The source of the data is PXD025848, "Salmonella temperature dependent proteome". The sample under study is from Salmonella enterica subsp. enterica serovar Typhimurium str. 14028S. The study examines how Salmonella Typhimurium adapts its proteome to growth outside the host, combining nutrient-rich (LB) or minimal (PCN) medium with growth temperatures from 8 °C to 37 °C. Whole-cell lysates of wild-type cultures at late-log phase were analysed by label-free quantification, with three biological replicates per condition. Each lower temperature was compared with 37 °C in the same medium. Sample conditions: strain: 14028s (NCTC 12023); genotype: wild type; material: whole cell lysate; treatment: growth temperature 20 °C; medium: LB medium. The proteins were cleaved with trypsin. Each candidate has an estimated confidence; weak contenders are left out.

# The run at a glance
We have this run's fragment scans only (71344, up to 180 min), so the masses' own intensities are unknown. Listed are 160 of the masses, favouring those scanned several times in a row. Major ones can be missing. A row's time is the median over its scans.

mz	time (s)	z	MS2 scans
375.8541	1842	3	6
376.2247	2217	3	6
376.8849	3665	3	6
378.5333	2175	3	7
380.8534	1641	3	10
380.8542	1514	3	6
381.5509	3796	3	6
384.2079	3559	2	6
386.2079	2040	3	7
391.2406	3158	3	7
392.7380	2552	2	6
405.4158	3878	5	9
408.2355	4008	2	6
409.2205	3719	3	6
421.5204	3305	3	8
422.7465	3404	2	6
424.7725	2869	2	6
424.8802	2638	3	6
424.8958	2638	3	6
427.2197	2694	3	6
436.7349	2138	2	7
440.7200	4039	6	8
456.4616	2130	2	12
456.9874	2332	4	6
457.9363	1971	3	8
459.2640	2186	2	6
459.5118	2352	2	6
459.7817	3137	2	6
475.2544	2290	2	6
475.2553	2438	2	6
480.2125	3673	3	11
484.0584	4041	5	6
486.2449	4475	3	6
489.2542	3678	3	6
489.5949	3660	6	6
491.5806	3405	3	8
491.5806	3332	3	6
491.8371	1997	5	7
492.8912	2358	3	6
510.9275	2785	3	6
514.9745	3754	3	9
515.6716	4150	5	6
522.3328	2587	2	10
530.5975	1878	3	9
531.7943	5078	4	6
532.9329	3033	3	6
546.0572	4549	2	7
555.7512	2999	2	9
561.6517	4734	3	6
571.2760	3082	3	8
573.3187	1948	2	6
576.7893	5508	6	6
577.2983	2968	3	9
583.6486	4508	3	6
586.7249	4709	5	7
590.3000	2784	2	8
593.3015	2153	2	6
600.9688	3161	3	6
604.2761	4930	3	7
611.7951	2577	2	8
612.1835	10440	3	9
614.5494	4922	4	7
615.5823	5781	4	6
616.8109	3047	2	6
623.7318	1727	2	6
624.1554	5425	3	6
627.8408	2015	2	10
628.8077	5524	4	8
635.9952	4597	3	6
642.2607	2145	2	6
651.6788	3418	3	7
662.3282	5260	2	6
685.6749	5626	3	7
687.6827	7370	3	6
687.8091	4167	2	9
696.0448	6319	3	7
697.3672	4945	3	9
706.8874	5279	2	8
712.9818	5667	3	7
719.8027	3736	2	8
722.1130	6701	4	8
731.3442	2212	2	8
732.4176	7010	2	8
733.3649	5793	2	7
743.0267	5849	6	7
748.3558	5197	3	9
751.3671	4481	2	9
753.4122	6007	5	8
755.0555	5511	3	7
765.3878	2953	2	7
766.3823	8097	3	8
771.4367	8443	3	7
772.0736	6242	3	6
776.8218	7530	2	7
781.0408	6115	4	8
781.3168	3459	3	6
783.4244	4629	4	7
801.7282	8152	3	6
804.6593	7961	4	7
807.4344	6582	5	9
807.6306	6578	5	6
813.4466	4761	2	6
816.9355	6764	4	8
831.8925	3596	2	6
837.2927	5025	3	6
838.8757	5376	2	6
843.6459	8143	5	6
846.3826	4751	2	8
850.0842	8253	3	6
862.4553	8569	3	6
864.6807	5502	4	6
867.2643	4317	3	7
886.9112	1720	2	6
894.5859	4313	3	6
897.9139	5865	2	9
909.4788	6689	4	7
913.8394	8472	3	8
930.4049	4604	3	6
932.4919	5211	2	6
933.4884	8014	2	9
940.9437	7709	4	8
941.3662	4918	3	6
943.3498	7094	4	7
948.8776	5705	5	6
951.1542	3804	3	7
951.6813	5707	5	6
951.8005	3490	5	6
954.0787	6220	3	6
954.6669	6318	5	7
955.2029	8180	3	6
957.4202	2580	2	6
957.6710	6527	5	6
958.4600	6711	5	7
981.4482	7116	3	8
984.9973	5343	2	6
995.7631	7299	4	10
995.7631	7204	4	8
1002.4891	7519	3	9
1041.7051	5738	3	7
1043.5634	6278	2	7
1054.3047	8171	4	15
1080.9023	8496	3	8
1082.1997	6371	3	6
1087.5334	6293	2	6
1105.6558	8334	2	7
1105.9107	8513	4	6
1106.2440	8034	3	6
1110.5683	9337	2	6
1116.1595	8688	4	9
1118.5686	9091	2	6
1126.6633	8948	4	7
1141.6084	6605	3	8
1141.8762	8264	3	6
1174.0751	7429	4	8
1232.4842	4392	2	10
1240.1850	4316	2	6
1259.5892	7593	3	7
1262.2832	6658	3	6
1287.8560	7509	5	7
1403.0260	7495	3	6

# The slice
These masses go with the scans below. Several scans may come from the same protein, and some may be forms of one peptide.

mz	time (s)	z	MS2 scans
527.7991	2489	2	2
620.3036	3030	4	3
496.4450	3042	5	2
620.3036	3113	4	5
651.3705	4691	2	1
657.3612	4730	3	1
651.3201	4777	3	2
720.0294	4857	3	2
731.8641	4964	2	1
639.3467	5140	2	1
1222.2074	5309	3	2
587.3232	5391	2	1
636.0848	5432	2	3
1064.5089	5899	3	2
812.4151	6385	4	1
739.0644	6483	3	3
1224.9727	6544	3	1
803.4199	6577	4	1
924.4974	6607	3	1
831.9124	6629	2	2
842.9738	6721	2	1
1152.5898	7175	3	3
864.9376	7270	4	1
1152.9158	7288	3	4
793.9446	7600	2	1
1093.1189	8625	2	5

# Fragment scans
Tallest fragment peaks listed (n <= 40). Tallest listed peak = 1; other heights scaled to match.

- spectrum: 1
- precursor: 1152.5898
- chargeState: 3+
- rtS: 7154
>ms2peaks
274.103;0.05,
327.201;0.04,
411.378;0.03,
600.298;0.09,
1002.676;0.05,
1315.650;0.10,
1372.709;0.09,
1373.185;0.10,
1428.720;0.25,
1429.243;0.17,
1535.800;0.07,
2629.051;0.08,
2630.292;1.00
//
Assignments: y24 at 2630.29; y24 2+ at 1315.65; y26 2+ at 1428.72; b3 at 274.10; b6 at 600.30; int. INV at 327.20
Call: SGEINVIIPSAVFDGREVQPDQMININGSLDK - 0.25 or SGELNVIIPSAVFDGREVQPDQMININGSLDK - 0.25 or SGEINVIIPAAVFDGREVQPDQM[Oxidation]ININGSLDK - 0.05

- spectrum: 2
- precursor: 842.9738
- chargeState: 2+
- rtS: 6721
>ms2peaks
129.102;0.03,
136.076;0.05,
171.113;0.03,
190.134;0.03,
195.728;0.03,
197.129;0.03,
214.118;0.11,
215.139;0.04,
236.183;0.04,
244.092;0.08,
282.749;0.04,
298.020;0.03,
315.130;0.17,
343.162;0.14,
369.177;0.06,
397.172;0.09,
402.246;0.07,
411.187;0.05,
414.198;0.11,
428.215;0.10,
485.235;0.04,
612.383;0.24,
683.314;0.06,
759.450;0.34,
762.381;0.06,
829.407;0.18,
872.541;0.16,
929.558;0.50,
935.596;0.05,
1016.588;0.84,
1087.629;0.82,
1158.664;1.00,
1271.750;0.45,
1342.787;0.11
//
Assignments: y4 at 402.25; y6 at 612.38; y7 at 759.45; y8 at 872.54; y9 at 929.56; y10 at 1016.59; y11 at 1087.63; y12 at 1158.66; y13 at 1271.75; y14 at 1342.79; b2 at 214.12; b3 at 343.16; b4 at 414.20; b4-NH3 at 397.17; int. GI at 171.11; int. NE at 244.09; int. NEA at 315.13; int. NEAL at 428.22
Call: VNEALAASGIFPIGGIR - 0.99

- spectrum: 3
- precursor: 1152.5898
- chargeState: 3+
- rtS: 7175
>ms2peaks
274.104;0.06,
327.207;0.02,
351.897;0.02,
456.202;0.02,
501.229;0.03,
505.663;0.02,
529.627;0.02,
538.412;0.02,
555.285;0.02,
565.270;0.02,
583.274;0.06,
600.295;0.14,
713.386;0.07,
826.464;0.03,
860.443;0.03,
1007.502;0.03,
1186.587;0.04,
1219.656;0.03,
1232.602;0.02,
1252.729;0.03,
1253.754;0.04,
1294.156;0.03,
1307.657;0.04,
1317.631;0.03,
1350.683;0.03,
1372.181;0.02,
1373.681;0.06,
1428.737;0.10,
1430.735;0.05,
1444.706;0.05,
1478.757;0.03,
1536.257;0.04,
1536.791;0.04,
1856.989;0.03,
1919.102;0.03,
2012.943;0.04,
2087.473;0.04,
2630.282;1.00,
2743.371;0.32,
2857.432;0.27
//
Assignments: y8 at 860.44; y13 at 1444.71; y18 2+ at 1007.50; y24 at 2630.28; y25 at 2743.37; y25 2+ at 1372.18; y26 2+ at 1428.74; b3 at 274.10; b5 at 501.23; b6 at 600.30; b7 at 713.39; b8 at 826.46; b6-NH3 at 583.27
Call: SGEINVIIPSAVFDGREVQPDQMININGSLDK - 0.45 or SGELNVIIPSAVFDGREVQPDQMININGSLDK - 0.45
These differ only by I and L, which have the same mass.

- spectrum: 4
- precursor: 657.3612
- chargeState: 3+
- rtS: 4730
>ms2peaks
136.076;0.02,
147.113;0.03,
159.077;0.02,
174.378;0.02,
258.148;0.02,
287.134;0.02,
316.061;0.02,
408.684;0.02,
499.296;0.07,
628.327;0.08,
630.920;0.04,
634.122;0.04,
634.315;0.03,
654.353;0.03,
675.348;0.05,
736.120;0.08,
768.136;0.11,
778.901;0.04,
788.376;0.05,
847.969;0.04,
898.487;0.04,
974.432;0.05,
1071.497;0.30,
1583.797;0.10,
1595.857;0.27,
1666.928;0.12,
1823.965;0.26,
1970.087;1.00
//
Assignments: y1 at 147.11; b2 at 159.08; b3 at 287.13; b11 2+ at 628.33; b14 at 1595.86; b15 2+ at 847.97; b16 at 1823.97; y2-H2O at 258.15; y14-NH3 at 1666.93; parent at 1970.09
Call: ASQLDEARRIDVLQVEK - 0.85

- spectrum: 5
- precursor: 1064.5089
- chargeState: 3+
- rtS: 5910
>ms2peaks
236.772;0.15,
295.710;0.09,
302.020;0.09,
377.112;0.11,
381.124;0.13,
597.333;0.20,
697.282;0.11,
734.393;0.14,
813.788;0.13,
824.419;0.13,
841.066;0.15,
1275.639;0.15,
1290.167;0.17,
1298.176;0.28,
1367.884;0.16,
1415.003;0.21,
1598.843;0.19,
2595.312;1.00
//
Assignments: y5 at 597.33; y6 at 734.39; y11 at 1275.64; y14 at 1598.84; y24 at 2595.31; y24 2+ at 1298.18; b3 at 381.12; int. C[Carbamidomethyl]TD at 377.11
Call: GYC[Carbamidomethyl]TDPASGELDVNNPLIQNDLAHPQQPK - 0.60

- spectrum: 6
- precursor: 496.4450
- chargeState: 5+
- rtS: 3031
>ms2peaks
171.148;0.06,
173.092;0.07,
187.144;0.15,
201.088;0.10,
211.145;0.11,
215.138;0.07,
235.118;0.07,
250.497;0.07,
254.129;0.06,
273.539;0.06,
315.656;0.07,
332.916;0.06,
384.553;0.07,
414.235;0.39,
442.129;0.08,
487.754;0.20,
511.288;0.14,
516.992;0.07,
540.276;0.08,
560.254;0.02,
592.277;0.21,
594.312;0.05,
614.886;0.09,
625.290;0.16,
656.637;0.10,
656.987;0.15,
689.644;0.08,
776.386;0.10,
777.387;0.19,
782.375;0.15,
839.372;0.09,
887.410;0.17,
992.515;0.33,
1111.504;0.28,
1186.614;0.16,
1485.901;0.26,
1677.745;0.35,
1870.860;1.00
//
Assignments: y10 at 1111.50; y16 2+ at 887.41; y17 at 1870.86; y18 3+ at 656.64; b4 at 414.24; b5 at 511.29; int. AE-CO at 173.09; int. AE at 201.09; int. PH at 235.12
Call: KDVAPPPPHAIEDGYRGTDDAEK - 0.60

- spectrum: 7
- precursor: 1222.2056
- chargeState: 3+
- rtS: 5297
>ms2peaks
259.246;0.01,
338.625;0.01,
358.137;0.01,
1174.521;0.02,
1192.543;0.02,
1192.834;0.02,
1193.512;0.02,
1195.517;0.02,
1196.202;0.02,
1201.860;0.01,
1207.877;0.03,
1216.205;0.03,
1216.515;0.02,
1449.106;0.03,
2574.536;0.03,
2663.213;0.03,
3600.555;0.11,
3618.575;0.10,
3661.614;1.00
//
Assignments: nothing assigned
Call: unassigned

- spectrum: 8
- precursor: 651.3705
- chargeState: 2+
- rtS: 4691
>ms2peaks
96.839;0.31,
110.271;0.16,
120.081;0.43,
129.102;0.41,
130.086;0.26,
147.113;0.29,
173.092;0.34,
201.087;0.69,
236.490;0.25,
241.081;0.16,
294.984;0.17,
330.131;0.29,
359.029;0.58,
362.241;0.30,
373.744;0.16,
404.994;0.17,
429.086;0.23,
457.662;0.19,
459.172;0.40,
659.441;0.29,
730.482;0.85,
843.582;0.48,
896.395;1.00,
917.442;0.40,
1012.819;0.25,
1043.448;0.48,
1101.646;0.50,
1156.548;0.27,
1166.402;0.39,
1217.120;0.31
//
Assignments: y1 at 147.11; y3 at 362.24; y6 at 659.44; y7 at 730.48; y10 at 1101.65; b2 at 201.09; b3 at 330.13; b4 at 459.17; y1-H2O at 129.10; y1-NH3 at 130.09; a2 at 173.09
Call: AEEEIAALISKK - 0.99

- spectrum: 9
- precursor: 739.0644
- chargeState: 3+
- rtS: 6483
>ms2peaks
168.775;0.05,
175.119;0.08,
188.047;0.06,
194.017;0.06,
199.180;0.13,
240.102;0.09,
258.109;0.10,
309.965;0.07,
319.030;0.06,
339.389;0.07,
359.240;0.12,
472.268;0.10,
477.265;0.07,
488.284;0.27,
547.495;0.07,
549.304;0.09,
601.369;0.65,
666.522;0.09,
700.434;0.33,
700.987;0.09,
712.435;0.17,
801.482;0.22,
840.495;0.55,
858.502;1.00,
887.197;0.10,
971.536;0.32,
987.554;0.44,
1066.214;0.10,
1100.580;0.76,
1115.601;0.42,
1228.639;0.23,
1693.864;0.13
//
Assignments: y1 at 175.12; y3 at 359.24; y4 at 488.28; y5 at 601.37; y6 at 700.43; y7 at 801.48; y8 at 858.50; y9 at 987.55; y10 at 1115.60; b6 at 712.44; b7 at 840.50; b8 at 971.54; b9 at 1100.58; b10 at 1228.64; y10-H2O 2+ at 549.30; b8-H2O 2+ at 477.27; a2 at 199.18; int. EQ at 258.11
Call: LLTRLDQMEQEGTVLEALR - 0.99

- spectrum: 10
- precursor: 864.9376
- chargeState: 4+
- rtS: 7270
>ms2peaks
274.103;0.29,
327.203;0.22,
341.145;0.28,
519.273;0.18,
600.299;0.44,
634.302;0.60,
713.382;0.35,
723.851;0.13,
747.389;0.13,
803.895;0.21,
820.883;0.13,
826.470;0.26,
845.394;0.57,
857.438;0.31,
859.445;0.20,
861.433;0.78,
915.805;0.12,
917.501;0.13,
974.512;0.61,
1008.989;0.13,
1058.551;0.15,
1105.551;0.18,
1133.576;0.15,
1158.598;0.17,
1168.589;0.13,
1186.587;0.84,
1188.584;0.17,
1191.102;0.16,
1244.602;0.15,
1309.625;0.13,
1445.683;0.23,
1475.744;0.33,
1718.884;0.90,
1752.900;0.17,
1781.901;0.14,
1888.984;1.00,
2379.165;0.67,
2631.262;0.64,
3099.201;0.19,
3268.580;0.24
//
Assignments: y5 at 519.27; y6 at 634.30; y7 at 747.39; y8 at 861.43; y9 at 974.51; y10 at 1105.55; y13 at 1445.68; y21 2+ at 1188.58; y24 at 2631.26; b3 at 274.10; b6 at 600.30; b7 at 713.38; b8 at 826.47; int. INV at 327.20; int. QPD at 341.15
Call: SGEINVIIPSAVFDGREVQPDQMININ[Deamidated]GSLDK - 0.45 or SGELNVIIPSAVFDGREVQPDQMININ[Deamidated]GSLDK - 0.45
These differ only by I and L, which have the same mass.

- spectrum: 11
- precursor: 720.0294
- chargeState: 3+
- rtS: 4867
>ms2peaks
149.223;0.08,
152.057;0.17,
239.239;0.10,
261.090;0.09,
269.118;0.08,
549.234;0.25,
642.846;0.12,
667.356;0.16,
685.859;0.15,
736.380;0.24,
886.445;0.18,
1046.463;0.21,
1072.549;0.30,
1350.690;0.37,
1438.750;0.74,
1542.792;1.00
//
Assignments: y7 at 886.45; y9 at 1072.55; y12 2+ at 685.86; y13 2+ at 736.38; y14 at 1542.79; b2 at 261.09
Call: MEQNIATAQVSVARPNWDK - 0.90

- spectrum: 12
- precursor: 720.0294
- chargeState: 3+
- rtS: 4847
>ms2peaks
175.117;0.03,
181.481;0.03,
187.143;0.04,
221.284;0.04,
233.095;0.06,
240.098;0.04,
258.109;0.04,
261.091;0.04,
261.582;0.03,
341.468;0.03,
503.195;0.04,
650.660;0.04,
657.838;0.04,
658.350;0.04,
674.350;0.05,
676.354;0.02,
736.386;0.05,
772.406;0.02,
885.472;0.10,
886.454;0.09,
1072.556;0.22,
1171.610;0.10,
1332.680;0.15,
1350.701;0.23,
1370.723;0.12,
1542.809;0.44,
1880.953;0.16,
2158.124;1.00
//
The same precursor as scan 11 and at about the same time. The peaks in common include that scan's b2, y7, y9, y13 2+ and y14.
Assignments: y7 at 886.45; y9 at 1072.56; y12 at 1370.72; y13 2+ at 736.39; y14 at 1542.81; y16 2+ at 885.47; y18 3+ at 676.35; b2 at 261.09; b4 at 503.20; y17-NH3 at 1880.95; a2 at 233.10; int. EQ-H2O at 240.10; int. EQ at 258.11
Call: MEQNIATAQVSVARPNWDK - 0.99

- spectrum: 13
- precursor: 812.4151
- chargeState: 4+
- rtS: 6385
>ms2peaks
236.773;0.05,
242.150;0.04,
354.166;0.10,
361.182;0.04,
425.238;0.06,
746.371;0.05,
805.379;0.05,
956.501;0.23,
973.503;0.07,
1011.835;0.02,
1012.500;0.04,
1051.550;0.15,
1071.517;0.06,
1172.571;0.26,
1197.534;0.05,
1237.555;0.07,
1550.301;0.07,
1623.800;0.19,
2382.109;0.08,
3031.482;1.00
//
Assignments: nothing assigned
Call: unknown

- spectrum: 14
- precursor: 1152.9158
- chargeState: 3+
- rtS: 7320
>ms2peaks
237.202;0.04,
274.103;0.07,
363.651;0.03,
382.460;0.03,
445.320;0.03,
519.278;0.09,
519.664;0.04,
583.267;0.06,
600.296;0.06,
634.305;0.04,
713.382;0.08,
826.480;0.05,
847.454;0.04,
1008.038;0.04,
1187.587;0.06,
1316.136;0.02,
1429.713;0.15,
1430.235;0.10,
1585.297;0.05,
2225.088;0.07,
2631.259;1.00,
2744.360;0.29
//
Assignments: y5 at 519.28; y6 at 634.31; y24 at 2631.26; y24 2+ at 1316.14; y25 at 2744.36; b3 at 274.10; b6 at 600.30; b7 at 713.38; b6-NH3 at 583.27
Call: SGEINVIIPSAVFDGREVQPDQMININ[Deamidated]GSLDK - 0.60

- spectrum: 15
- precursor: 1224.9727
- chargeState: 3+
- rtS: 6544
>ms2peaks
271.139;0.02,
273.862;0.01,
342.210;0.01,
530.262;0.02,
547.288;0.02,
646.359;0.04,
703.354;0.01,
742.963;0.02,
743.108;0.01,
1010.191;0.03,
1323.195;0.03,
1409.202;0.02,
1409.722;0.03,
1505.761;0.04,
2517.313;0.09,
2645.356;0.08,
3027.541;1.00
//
Assignments: y23 at 2517.31; y25 at 2645.36; y25 2+ at 1323.20; y27 2+ at 1409.20; y29 at 3027.54; b5 at 547.29; b6 at 646.36; y29-NH3 2+ at 1505.76; b5-NH3 at 530.26; int. VGN at 271.14
Call: IYVGNVPIGDGAPIAVQSMTNTRTTDVEATVNQIK - 0.60

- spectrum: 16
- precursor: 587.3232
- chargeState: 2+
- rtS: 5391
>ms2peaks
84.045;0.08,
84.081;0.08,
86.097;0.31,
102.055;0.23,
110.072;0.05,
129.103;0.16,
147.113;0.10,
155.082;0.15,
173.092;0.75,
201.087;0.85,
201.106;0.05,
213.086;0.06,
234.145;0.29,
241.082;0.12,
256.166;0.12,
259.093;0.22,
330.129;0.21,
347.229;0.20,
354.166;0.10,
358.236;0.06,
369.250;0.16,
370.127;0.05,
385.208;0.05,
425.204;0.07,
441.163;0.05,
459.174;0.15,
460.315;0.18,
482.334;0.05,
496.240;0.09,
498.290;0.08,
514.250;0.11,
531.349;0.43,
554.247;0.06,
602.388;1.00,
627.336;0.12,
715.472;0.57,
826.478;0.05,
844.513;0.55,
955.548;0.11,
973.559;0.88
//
Compared with scan 8, this peptide measures about 128.09 Da lighter. Shared peaks include that scan's b2, b3, b4 and y1. Moved by the same mass: scan 8's y3 to 234.15 (y2 here), y6 to 531.35 (y5 here), y7 to 602.39 (y6 here), y10 to 973.56 (y9 here).
Assignments: y1 at 147.11; y2 at 234.15; y3 at 347.23; y4 at 460.32; y5 at 531.35; y6 at 602.39; y7 at 715.47; y7 2+ at 358.24; y8 at 844.51; y9 at 973.56; b2 at 201.09; b3 at 330.13; b4 at 459.17; y1-H2O at 129.10; y9-H2O at 955.55; b4-H2O at 441.16; b5-H2O at 554.25; a2 at 173.09; int. EE-H2O at 241.08; int. IAA at 256.17; int. EE at 259.09; int. IAAL at 369.25; int. EIAA at 385.21; E-H2O immonium at 84.05; K-NH3 immonium at 84.08; L/I immonium at 86.10; E immonium at 102.06
Call: AEEEIAALISK - 0.99

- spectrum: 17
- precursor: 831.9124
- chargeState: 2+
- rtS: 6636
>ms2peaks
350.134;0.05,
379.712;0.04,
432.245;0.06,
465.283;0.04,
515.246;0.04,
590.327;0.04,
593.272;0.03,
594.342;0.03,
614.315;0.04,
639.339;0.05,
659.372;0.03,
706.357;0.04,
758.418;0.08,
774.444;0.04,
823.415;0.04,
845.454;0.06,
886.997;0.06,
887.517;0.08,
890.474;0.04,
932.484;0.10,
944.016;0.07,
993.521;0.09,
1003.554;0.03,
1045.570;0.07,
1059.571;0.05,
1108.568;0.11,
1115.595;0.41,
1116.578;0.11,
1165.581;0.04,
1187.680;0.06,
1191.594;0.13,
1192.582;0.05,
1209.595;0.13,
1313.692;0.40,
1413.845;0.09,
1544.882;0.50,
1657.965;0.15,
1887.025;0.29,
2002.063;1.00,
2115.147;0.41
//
Assignments: y5 at 593.27; y6 at 706.36; y8 at 890.47; y10 at 1115.60; y12 at 1313.69; b3 at 350.13
Call: YGEPTPQALLESAMR - 0.90

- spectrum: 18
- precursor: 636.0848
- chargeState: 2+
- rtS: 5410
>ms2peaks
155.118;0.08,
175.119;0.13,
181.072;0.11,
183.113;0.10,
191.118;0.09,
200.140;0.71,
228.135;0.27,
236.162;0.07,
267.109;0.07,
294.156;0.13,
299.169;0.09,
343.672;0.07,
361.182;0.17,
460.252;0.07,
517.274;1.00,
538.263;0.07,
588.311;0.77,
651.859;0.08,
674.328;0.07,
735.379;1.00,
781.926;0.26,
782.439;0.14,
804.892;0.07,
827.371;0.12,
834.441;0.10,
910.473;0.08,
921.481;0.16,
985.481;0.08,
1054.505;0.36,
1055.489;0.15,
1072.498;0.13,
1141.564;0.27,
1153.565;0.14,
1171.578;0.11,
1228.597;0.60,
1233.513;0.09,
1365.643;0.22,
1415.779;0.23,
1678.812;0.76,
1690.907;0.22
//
Assignments: nothing assigned
Call: unidentified

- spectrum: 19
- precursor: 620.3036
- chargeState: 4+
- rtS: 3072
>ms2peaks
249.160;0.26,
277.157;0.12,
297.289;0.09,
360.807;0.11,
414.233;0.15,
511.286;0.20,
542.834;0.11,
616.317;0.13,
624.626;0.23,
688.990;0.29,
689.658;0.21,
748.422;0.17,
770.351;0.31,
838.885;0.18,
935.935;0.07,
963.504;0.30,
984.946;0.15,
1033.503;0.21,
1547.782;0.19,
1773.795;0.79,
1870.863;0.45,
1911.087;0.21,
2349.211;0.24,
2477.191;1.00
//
Assignments: y14 2+ at 770.35; y15 2+ at 838.89; y16 at 1773.80; y17 at 1870.86; y17 2+ at 935.94; y19 3+ at 688.99; b4 at 414.23; b5 at 511.29
Call: KDVAPPPPHAIEDGYRGTDDAEK - 0.90

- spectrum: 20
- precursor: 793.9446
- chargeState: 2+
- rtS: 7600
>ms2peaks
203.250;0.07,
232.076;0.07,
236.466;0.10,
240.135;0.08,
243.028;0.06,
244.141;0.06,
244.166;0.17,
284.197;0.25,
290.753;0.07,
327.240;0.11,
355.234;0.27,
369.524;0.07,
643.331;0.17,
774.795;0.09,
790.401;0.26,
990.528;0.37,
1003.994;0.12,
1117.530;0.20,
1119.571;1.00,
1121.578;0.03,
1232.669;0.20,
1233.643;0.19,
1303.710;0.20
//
Assignments: y2 at 244.17; y6 at 643.33; y7 at 790.40; y9 at 990.53; y10 at 1119.57; y11 at 1232.67; y12 at 1303.71; b3 at 284.20; b4 at 355.23; a4 at 327.24
Call: GLLAIESIFGNDLPK - 0.99

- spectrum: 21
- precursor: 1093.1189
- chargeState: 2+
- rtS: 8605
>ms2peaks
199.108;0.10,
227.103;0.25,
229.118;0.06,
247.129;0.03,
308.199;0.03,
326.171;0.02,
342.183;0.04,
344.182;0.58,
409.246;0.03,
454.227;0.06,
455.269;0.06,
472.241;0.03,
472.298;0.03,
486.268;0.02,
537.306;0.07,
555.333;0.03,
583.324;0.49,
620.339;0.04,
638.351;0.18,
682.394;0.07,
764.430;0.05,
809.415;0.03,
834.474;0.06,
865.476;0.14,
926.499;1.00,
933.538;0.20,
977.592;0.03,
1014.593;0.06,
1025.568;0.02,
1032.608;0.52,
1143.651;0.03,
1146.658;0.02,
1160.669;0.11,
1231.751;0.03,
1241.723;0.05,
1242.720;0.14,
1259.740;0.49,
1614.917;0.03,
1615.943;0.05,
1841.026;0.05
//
Assignments: nothing assigned
Call: no reliable match

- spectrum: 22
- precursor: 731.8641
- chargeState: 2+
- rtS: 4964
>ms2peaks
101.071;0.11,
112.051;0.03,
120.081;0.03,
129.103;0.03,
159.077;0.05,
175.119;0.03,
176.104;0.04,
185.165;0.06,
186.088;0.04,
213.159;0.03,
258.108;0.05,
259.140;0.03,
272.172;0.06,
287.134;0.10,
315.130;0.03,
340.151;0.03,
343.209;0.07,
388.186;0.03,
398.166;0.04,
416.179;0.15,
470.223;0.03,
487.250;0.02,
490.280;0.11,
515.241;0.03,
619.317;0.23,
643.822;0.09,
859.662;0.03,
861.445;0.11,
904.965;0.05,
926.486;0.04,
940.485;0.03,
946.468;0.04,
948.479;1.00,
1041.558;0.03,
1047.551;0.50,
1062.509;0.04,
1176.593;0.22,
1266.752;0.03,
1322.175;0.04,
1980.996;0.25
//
Assignments: y1 at 175.12; y2 at 272.17; y3 at 343.21; y4 at 490.28; y5 at 619.32; y7 at 861.45; y8 at 948.48; y9 at 1047.55; y10 at 1176.59; b2 at 159.08; b3 at 287.13; b4 at 416.18; b5 at 515.24; y11-H2O 2+ at 643.82; b4-H2O at 398.17; a3 at 259.14; a5 at 487.25; int. GQ at 186.09; int. QE at 258.11; int. GQE at 315.13; Q immonium at 101.07; F immonium at 120.08
Call: TGQEVSEIEFAPR - 0.99

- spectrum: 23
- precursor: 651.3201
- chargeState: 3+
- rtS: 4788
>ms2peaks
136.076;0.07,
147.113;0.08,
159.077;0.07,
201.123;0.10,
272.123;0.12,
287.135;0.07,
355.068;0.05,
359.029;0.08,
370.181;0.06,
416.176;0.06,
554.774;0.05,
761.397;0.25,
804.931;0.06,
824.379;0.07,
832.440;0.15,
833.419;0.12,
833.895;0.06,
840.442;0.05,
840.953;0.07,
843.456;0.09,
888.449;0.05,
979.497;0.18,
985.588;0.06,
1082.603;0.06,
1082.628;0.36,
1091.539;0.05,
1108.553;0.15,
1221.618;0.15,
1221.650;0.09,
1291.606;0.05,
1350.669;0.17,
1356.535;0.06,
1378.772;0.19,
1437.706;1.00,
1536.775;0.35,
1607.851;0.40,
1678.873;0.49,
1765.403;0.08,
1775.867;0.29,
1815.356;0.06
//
Relative to scan 22, this peptide measures about 489.22 Da heavier. Recurring here: that scan's b2, b3 and b4. Moved by the same mass: that scan's y2 to 761.40 (y6 here), y3 to 832.44 (y7 here), y4 to 979.50 (y8 here), y5 to 1108.55 (y9 here), y7 to 1350.67 (y11 here).
Assignments: y1 at 147.11; y6 at 761.40; y7 at 832.44; y8 at 979.50; y9 at 1108.55; y9 2+ at 554.77; y10 at 1221.62; y11 at 1350.67; y12 at 1437.71; y13 at 1536.78; y14 2+ at 833.42; b2 at 159.08; b3 at 287.14; b4 at 416.18; y15-H2O at 1775.87; y15-H2O 2+ at 888.45
Call: TGQEVSEIEFAPRETMK - 0.99

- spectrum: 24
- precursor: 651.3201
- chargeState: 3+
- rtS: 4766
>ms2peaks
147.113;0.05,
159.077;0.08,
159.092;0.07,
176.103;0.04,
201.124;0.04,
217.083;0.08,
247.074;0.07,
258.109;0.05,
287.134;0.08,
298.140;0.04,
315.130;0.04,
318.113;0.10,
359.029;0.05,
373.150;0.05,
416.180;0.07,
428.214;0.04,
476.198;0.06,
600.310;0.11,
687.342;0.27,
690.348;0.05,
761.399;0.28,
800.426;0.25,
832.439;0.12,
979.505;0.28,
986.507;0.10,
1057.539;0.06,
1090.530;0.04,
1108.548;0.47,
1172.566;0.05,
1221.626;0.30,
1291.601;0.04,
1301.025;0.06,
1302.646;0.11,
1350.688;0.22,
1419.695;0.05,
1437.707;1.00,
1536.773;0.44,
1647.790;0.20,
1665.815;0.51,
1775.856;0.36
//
The same precursor as scan 23 and at about the same time. The peaks in common include scan 23's y6, y7, y8, y9, y10, y11, y12 and y13.
Assignments: y1 at 147.11; y6 at 761.40; y7 at 832.44; y8 at 979.51; y9 at 1108.55; y10 at 1221.63; y11 at 1350.69; y12 at 1437.71; y13 at 1536.77; y14 at 1665.82; b2 at 159.08; b3 at 287.13; b4 at 416.18; y9-H2O at 1090.53; y12-H2O at 1419.70; y15-H2O at 1775.86; int. SE at 217.08; int. QE at 258.11; int. GQE at 315.13
Call: TGQEVSEIEFAPRETMK - 0.99
Looks chimeric with: MDAWLSGPNANK, charge 2, m/z 652.31; its peaks: b2 at 247.07; b3 at 318.11; y6 at 600.31; y7 at 687.34; y8 at 800.43; y9 at 986.51; y10 at 1057.54; y11 at 1172.57

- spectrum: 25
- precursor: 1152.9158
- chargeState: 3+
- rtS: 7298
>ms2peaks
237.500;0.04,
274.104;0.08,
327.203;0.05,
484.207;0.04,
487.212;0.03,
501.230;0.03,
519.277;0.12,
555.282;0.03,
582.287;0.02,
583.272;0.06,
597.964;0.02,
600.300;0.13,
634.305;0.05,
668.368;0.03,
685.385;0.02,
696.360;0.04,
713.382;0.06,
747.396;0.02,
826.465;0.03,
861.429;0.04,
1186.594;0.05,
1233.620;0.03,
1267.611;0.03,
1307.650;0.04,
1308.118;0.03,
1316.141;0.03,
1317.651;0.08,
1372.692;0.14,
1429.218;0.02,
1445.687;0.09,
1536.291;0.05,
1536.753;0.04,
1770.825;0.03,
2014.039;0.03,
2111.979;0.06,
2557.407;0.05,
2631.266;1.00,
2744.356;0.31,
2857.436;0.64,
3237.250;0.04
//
Assignments: y5 at 519.28; y6 at 634.31; y7 at 747.40; y8 at 861.43; y11 at 1233.62; y13 at 1445.69; y23 2+ at 1267.61; y24 at 2631.27; y24 2+ at 1316.14; y25 at 2744.36; y25 2+ at 1372.69; y26 at 2857.44; y26 2+ at 1429.22; b3 at 274.10; b5 at 501.23; b6 at 600.30; b7 at 713.38; b8 at 826.47; y19-H2O at 2111.98; b5-NH3 at 484.21; b6-H2O at 582.29; b6-NH3 at 583.27; b7-NH3 at 696.36; a7 at 685.39; int. INV at 327.20
Call: SGEINVIIPSAVFDGREVQPDQMININ[Deamidated]GSLDK - 0.45 or SGELNVIIPSAVFDGREVQPDQMININ[Deamidated]GSLDK - 0.45
These differ only by I and L, which have the same mass.

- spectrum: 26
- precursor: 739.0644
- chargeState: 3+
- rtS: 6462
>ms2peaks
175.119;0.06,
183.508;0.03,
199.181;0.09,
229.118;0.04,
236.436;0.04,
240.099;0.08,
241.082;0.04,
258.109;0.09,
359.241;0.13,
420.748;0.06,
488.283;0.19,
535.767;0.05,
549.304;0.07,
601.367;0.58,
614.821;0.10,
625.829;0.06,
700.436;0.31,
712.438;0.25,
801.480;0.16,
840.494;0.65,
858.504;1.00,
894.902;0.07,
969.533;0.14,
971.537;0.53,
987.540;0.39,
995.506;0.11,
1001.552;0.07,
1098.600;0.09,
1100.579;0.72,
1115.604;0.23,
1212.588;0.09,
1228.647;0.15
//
The same precursor as scan 9 and at about the same time. The peaks in common include that scan's y3, y4, y5, y6, y7, y8, y9 and y10.
Assignments: y1 at 175.12; y3 at 359.24; y4 at 488.28; y5 at 601.37; y6 at 700.44; y7 at 801.48; y8 at 858.50; y9 at 987.54; y10 at 1115.60; b6 at 712.44; b7 at 840.49; b7 2+ at 420.75; b8 at 971.54; b9 at 1100.58; b10 at 1228.65; b10 2+ at 614.82; y9-H2O at 969.53; y10-H2O 2+ at 549.30; a2 at 199.18; int. LD at 229.12; int. EQ-H2O at 240.10; int. EQ at 258.11
Call: LLTRLDQMEQEGTVLEALR - 0.99

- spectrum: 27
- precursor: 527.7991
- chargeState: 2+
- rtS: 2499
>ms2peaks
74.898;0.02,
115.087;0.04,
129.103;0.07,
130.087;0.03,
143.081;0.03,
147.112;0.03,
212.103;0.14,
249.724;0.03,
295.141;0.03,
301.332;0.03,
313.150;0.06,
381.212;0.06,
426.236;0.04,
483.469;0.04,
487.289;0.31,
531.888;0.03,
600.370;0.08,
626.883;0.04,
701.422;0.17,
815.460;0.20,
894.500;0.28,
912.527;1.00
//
Assignments: y1 at 147.11; y5 at 487.29; y6 at 600.37; y7 at 701.42; y8 at 815.46; y9 at 912.53; b2 at 143.08; y1-H2O at 129.10; y1-NH3 at 130.09; y9-H2O at 894.50; a2 at 115.09; int. PN at 212.10; int. PNT-H2O at 295.14; int. PNT at 313.15; int. PNTI at 426.24
Call: AAPNTIPTAAK - 0.99

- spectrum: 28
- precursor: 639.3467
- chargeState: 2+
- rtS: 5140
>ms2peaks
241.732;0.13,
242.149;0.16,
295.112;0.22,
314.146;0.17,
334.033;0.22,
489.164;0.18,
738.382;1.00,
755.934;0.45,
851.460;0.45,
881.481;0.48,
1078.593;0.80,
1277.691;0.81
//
Assignments: y6 at 738.38; y7 at 851.46; y9 at 1078.59; b3 at 314.15; parent at 1277.69
Call: AQNLLYTVAER - 0.90

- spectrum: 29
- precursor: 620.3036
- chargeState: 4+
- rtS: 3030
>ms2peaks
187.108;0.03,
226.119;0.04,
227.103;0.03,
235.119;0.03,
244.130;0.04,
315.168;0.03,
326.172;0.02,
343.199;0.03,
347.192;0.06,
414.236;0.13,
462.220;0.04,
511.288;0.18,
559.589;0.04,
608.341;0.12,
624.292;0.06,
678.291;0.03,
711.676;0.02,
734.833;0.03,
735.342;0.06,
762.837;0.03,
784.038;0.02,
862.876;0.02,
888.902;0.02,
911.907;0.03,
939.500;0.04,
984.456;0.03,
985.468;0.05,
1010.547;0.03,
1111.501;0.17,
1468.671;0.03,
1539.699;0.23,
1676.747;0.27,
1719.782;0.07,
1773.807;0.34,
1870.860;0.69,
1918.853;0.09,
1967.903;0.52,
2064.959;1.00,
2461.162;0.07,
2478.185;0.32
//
Same precursor as scan 19. Shared peaks include that scan's b4, b5, y16 and y17.
Assignments: y3 at 347.19; y4 at 462.22; y6 at 678.29; y10 at 1111.50; y13 at 1468.67; y13 2+ at 734.83; y14 at 1539.70; y15 at 1676.75; y15 3+ at 559.59; y16 at 1773.81; y17 at 1870.86; y17 3+ at 624.29; y18 at 1967.90; y18 2+ at 984.46; y19 at 2064.96; y22 3+ at 784.04; b2 at 244.13; b3 at 343.20; b4 at 414.24; b5 at 511.29; b6 at 608.34; b9 at 939.50; b10 at 1010.55; b2-H2O at 226.12; b2-NH3 at 227.10; b3-NH3 at 326.17; parent at 2478.19; int. PH at 235.12
Call: KDVAPPPPHAIEDGYRGTDDAEK - 0.99

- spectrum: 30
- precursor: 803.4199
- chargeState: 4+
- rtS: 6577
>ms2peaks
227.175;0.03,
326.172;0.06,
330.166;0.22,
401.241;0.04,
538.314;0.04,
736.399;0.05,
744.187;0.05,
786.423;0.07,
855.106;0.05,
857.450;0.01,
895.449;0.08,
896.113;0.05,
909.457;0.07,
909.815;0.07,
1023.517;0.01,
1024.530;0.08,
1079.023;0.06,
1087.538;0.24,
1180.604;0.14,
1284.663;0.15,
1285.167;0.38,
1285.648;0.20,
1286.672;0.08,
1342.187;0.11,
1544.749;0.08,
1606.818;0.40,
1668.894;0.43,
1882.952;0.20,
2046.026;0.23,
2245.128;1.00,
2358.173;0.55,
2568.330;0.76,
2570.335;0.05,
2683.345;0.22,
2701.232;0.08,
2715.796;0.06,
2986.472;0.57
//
Assignments: y15 at 1882.95; y16 at 2046.03; y16 2+ at 1023.52; y17 2+ at 1087.54; y18 at 2245.13; y19 at 2358.17; y21 at 2568.33; y21 2+ at 1284.66; y22 at 2683.35; y22 2+ at 1342.19; b3 at 330.17; y17-NH3 2+ at 1079.02; int. LL at 227.18; int. DPL at 326.17; y21 2+ 13C at 1285.17
Call: TIDVVDPLLAQYQAIHQQYQTPEERVR - 0.90

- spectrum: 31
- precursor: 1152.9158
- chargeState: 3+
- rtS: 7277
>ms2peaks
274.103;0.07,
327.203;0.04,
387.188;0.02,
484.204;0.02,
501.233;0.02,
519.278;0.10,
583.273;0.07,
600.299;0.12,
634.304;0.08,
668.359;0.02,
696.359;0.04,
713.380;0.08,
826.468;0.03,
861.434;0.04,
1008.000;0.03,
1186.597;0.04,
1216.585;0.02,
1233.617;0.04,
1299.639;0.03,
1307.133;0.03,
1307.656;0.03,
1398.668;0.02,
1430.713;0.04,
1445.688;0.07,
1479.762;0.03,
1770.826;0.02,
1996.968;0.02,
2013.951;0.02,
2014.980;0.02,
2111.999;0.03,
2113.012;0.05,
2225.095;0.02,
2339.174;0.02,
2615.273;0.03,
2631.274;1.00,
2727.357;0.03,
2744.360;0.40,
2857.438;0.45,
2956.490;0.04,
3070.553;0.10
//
Assignments: y5 at 519.28; y6 at 634.30; y8 at 861.43; y11 at 1233.62; y13 at 1445.69; y18 at 2014.98; y18 2+ at 1008.00; y24 at 2631.27; y25 at 2744.36; y26 at 2857.44; y27 at 2956.49; y28 at 3070.55; b3 at 274.10; b4 at 387.19; b5 at 501.23; b6 at 600.30; b7 at 713.38; b8 at 826.47; y11-NH3 at 1216.59; y18-H2O at 1996.97; y19-H2O at 2112.00; y24-H2O 2+ at 1307.13; b5-NH3 at 484.20; b6-NH3 at 583.27; b7-NH3 at 696.36; int. INV at 327.20; y19-H2O 13C at 2113.01
Call: SGEINVIIPSAVFDGREVQPDQMININ[Deamidated]GSLDK - 0.45 or SGELNVIIPSAVFDGREVQPDQMININ[Deamidated]GSLDK - 0.45
These differ only by I and L, which have the same mass.

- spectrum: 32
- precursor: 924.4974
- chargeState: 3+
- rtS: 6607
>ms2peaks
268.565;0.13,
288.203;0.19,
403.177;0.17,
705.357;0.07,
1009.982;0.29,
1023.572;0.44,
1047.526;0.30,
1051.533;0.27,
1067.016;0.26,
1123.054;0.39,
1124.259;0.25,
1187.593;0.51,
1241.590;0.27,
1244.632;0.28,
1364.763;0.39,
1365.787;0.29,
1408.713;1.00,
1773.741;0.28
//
Assignments: nothing assigned
Call: unassigned

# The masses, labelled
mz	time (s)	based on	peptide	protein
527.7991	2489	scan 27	AAPNTIPTAAK	ilvE
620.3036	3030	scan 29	KDVAPPPPHAIEDGYRGTDDAEK	ydeI
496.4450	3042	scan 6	KDVAPPPPHAIEDGYRGTDDAEK (uncertain)	ydeI, if the peptide is right
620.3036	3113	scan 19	KDVAPPPPHAIEDGYRGTDDAEK	ydeI
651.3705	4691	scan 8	AEEEIAALISKK	gns
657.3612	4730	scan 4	ASQLDEARRIDVLQVEK	ispG
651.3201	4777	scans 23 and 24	TGQEVSEIEFAPRETMK	gns
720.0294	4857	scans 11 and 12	MEQNIATAQVSVARPNWDK	D-mannonate oxidoreductase (A0A0F6B6Q2)
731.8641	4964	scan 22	TGQEVSEIEFAPR	gns
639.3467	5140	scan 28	AQNLLYTVAER	D-mannonate oxidoreductase (A0A0F6B6Q2)
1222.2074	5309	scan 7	unknown	-
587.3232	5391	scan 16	AEEEIAALISK	gns
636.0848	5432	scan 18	unknown	-
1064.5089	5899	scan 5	GYC[Carbamidomethyl]TDPASGELDVNNPLIQNDLAHPQQPK (uncertain)	D-mannonate oxidoreductase (A0A0F6B6Q2), if the peptide is right
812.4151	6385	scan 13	unknown	-
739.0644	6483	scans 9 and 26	LLTRLDQMEQEGTVLEALR	emrR
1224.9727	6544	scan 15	IYVGNVPIGDGAPIAVQSMTNTRTTDVEATVNQIK (uncertain)	ispG, if the peptide is right
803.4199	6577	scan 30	TIDVVDPLLAQYQAIHQQYQTPEERVR	D-mannonate oxidoreductase (A0A0F6B6Q2)
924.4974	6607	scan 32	unknown	-
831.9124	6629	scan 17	YGEPTPQALLESAMR	ispG
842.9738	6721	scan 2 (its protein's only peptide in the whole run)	VNEALAASGIFPIGGIR	hpaF (rests on one peptide)
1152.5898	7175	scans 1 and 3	SGEINVIIPSAVFDGREVQPDQMININGSLDK (I or L uncertain)	ydeI
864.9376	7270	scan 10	SGEINVIIPSAVFDGREVQPDQMININ[Deamidated]GSLDK (I or L uncertain)	ydeI
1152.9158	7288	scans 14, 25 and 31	SGEINVIIPSAVFDGREVQPDQMININ[Deamidated]GSLDK (uncertain)	ydeI, if the peptide is right
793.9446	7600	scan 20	GLLAIESIFGNDLPK	D-mannonate oxidoreductase (A0A0F6B6Q2)
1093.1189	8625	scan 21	unknown	-

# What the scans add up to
- Scans 3, 10, 19, 25, 29 and 31: 2 peptides of Uncharacterized protein (ydeI, A0A0F6B1C2). These scans cover residues 27-49 and 85-116 of its 130 residues. Scans 1, 6 and 14 may belong here too.
- Scans 4 and 17: 2 peptides of 4-hydroxy-3-methylbut-2-en-1-yl diphosphate synthase (flavodoxin) (ispG, P58671). These scans cover residues 149-163 and 356-372 of its 372 residues. Scan 15 may belong here too.
- Scans 8, 16, 22, 23 and 24: 4 peptides of Protein gns (gns, P64267). These scans cover residues 10-21 and 29-45 of its 57 residues.
- Scans 11, 12, 20, 28 and 30: 4 peptides of D-mannonate oxidoreductase (STM14_3796, A0A0F6B6Q2). These scans cover residues 1-19, 75-85 and 420-461 of its 490 residues. Scan 5 may belong here too.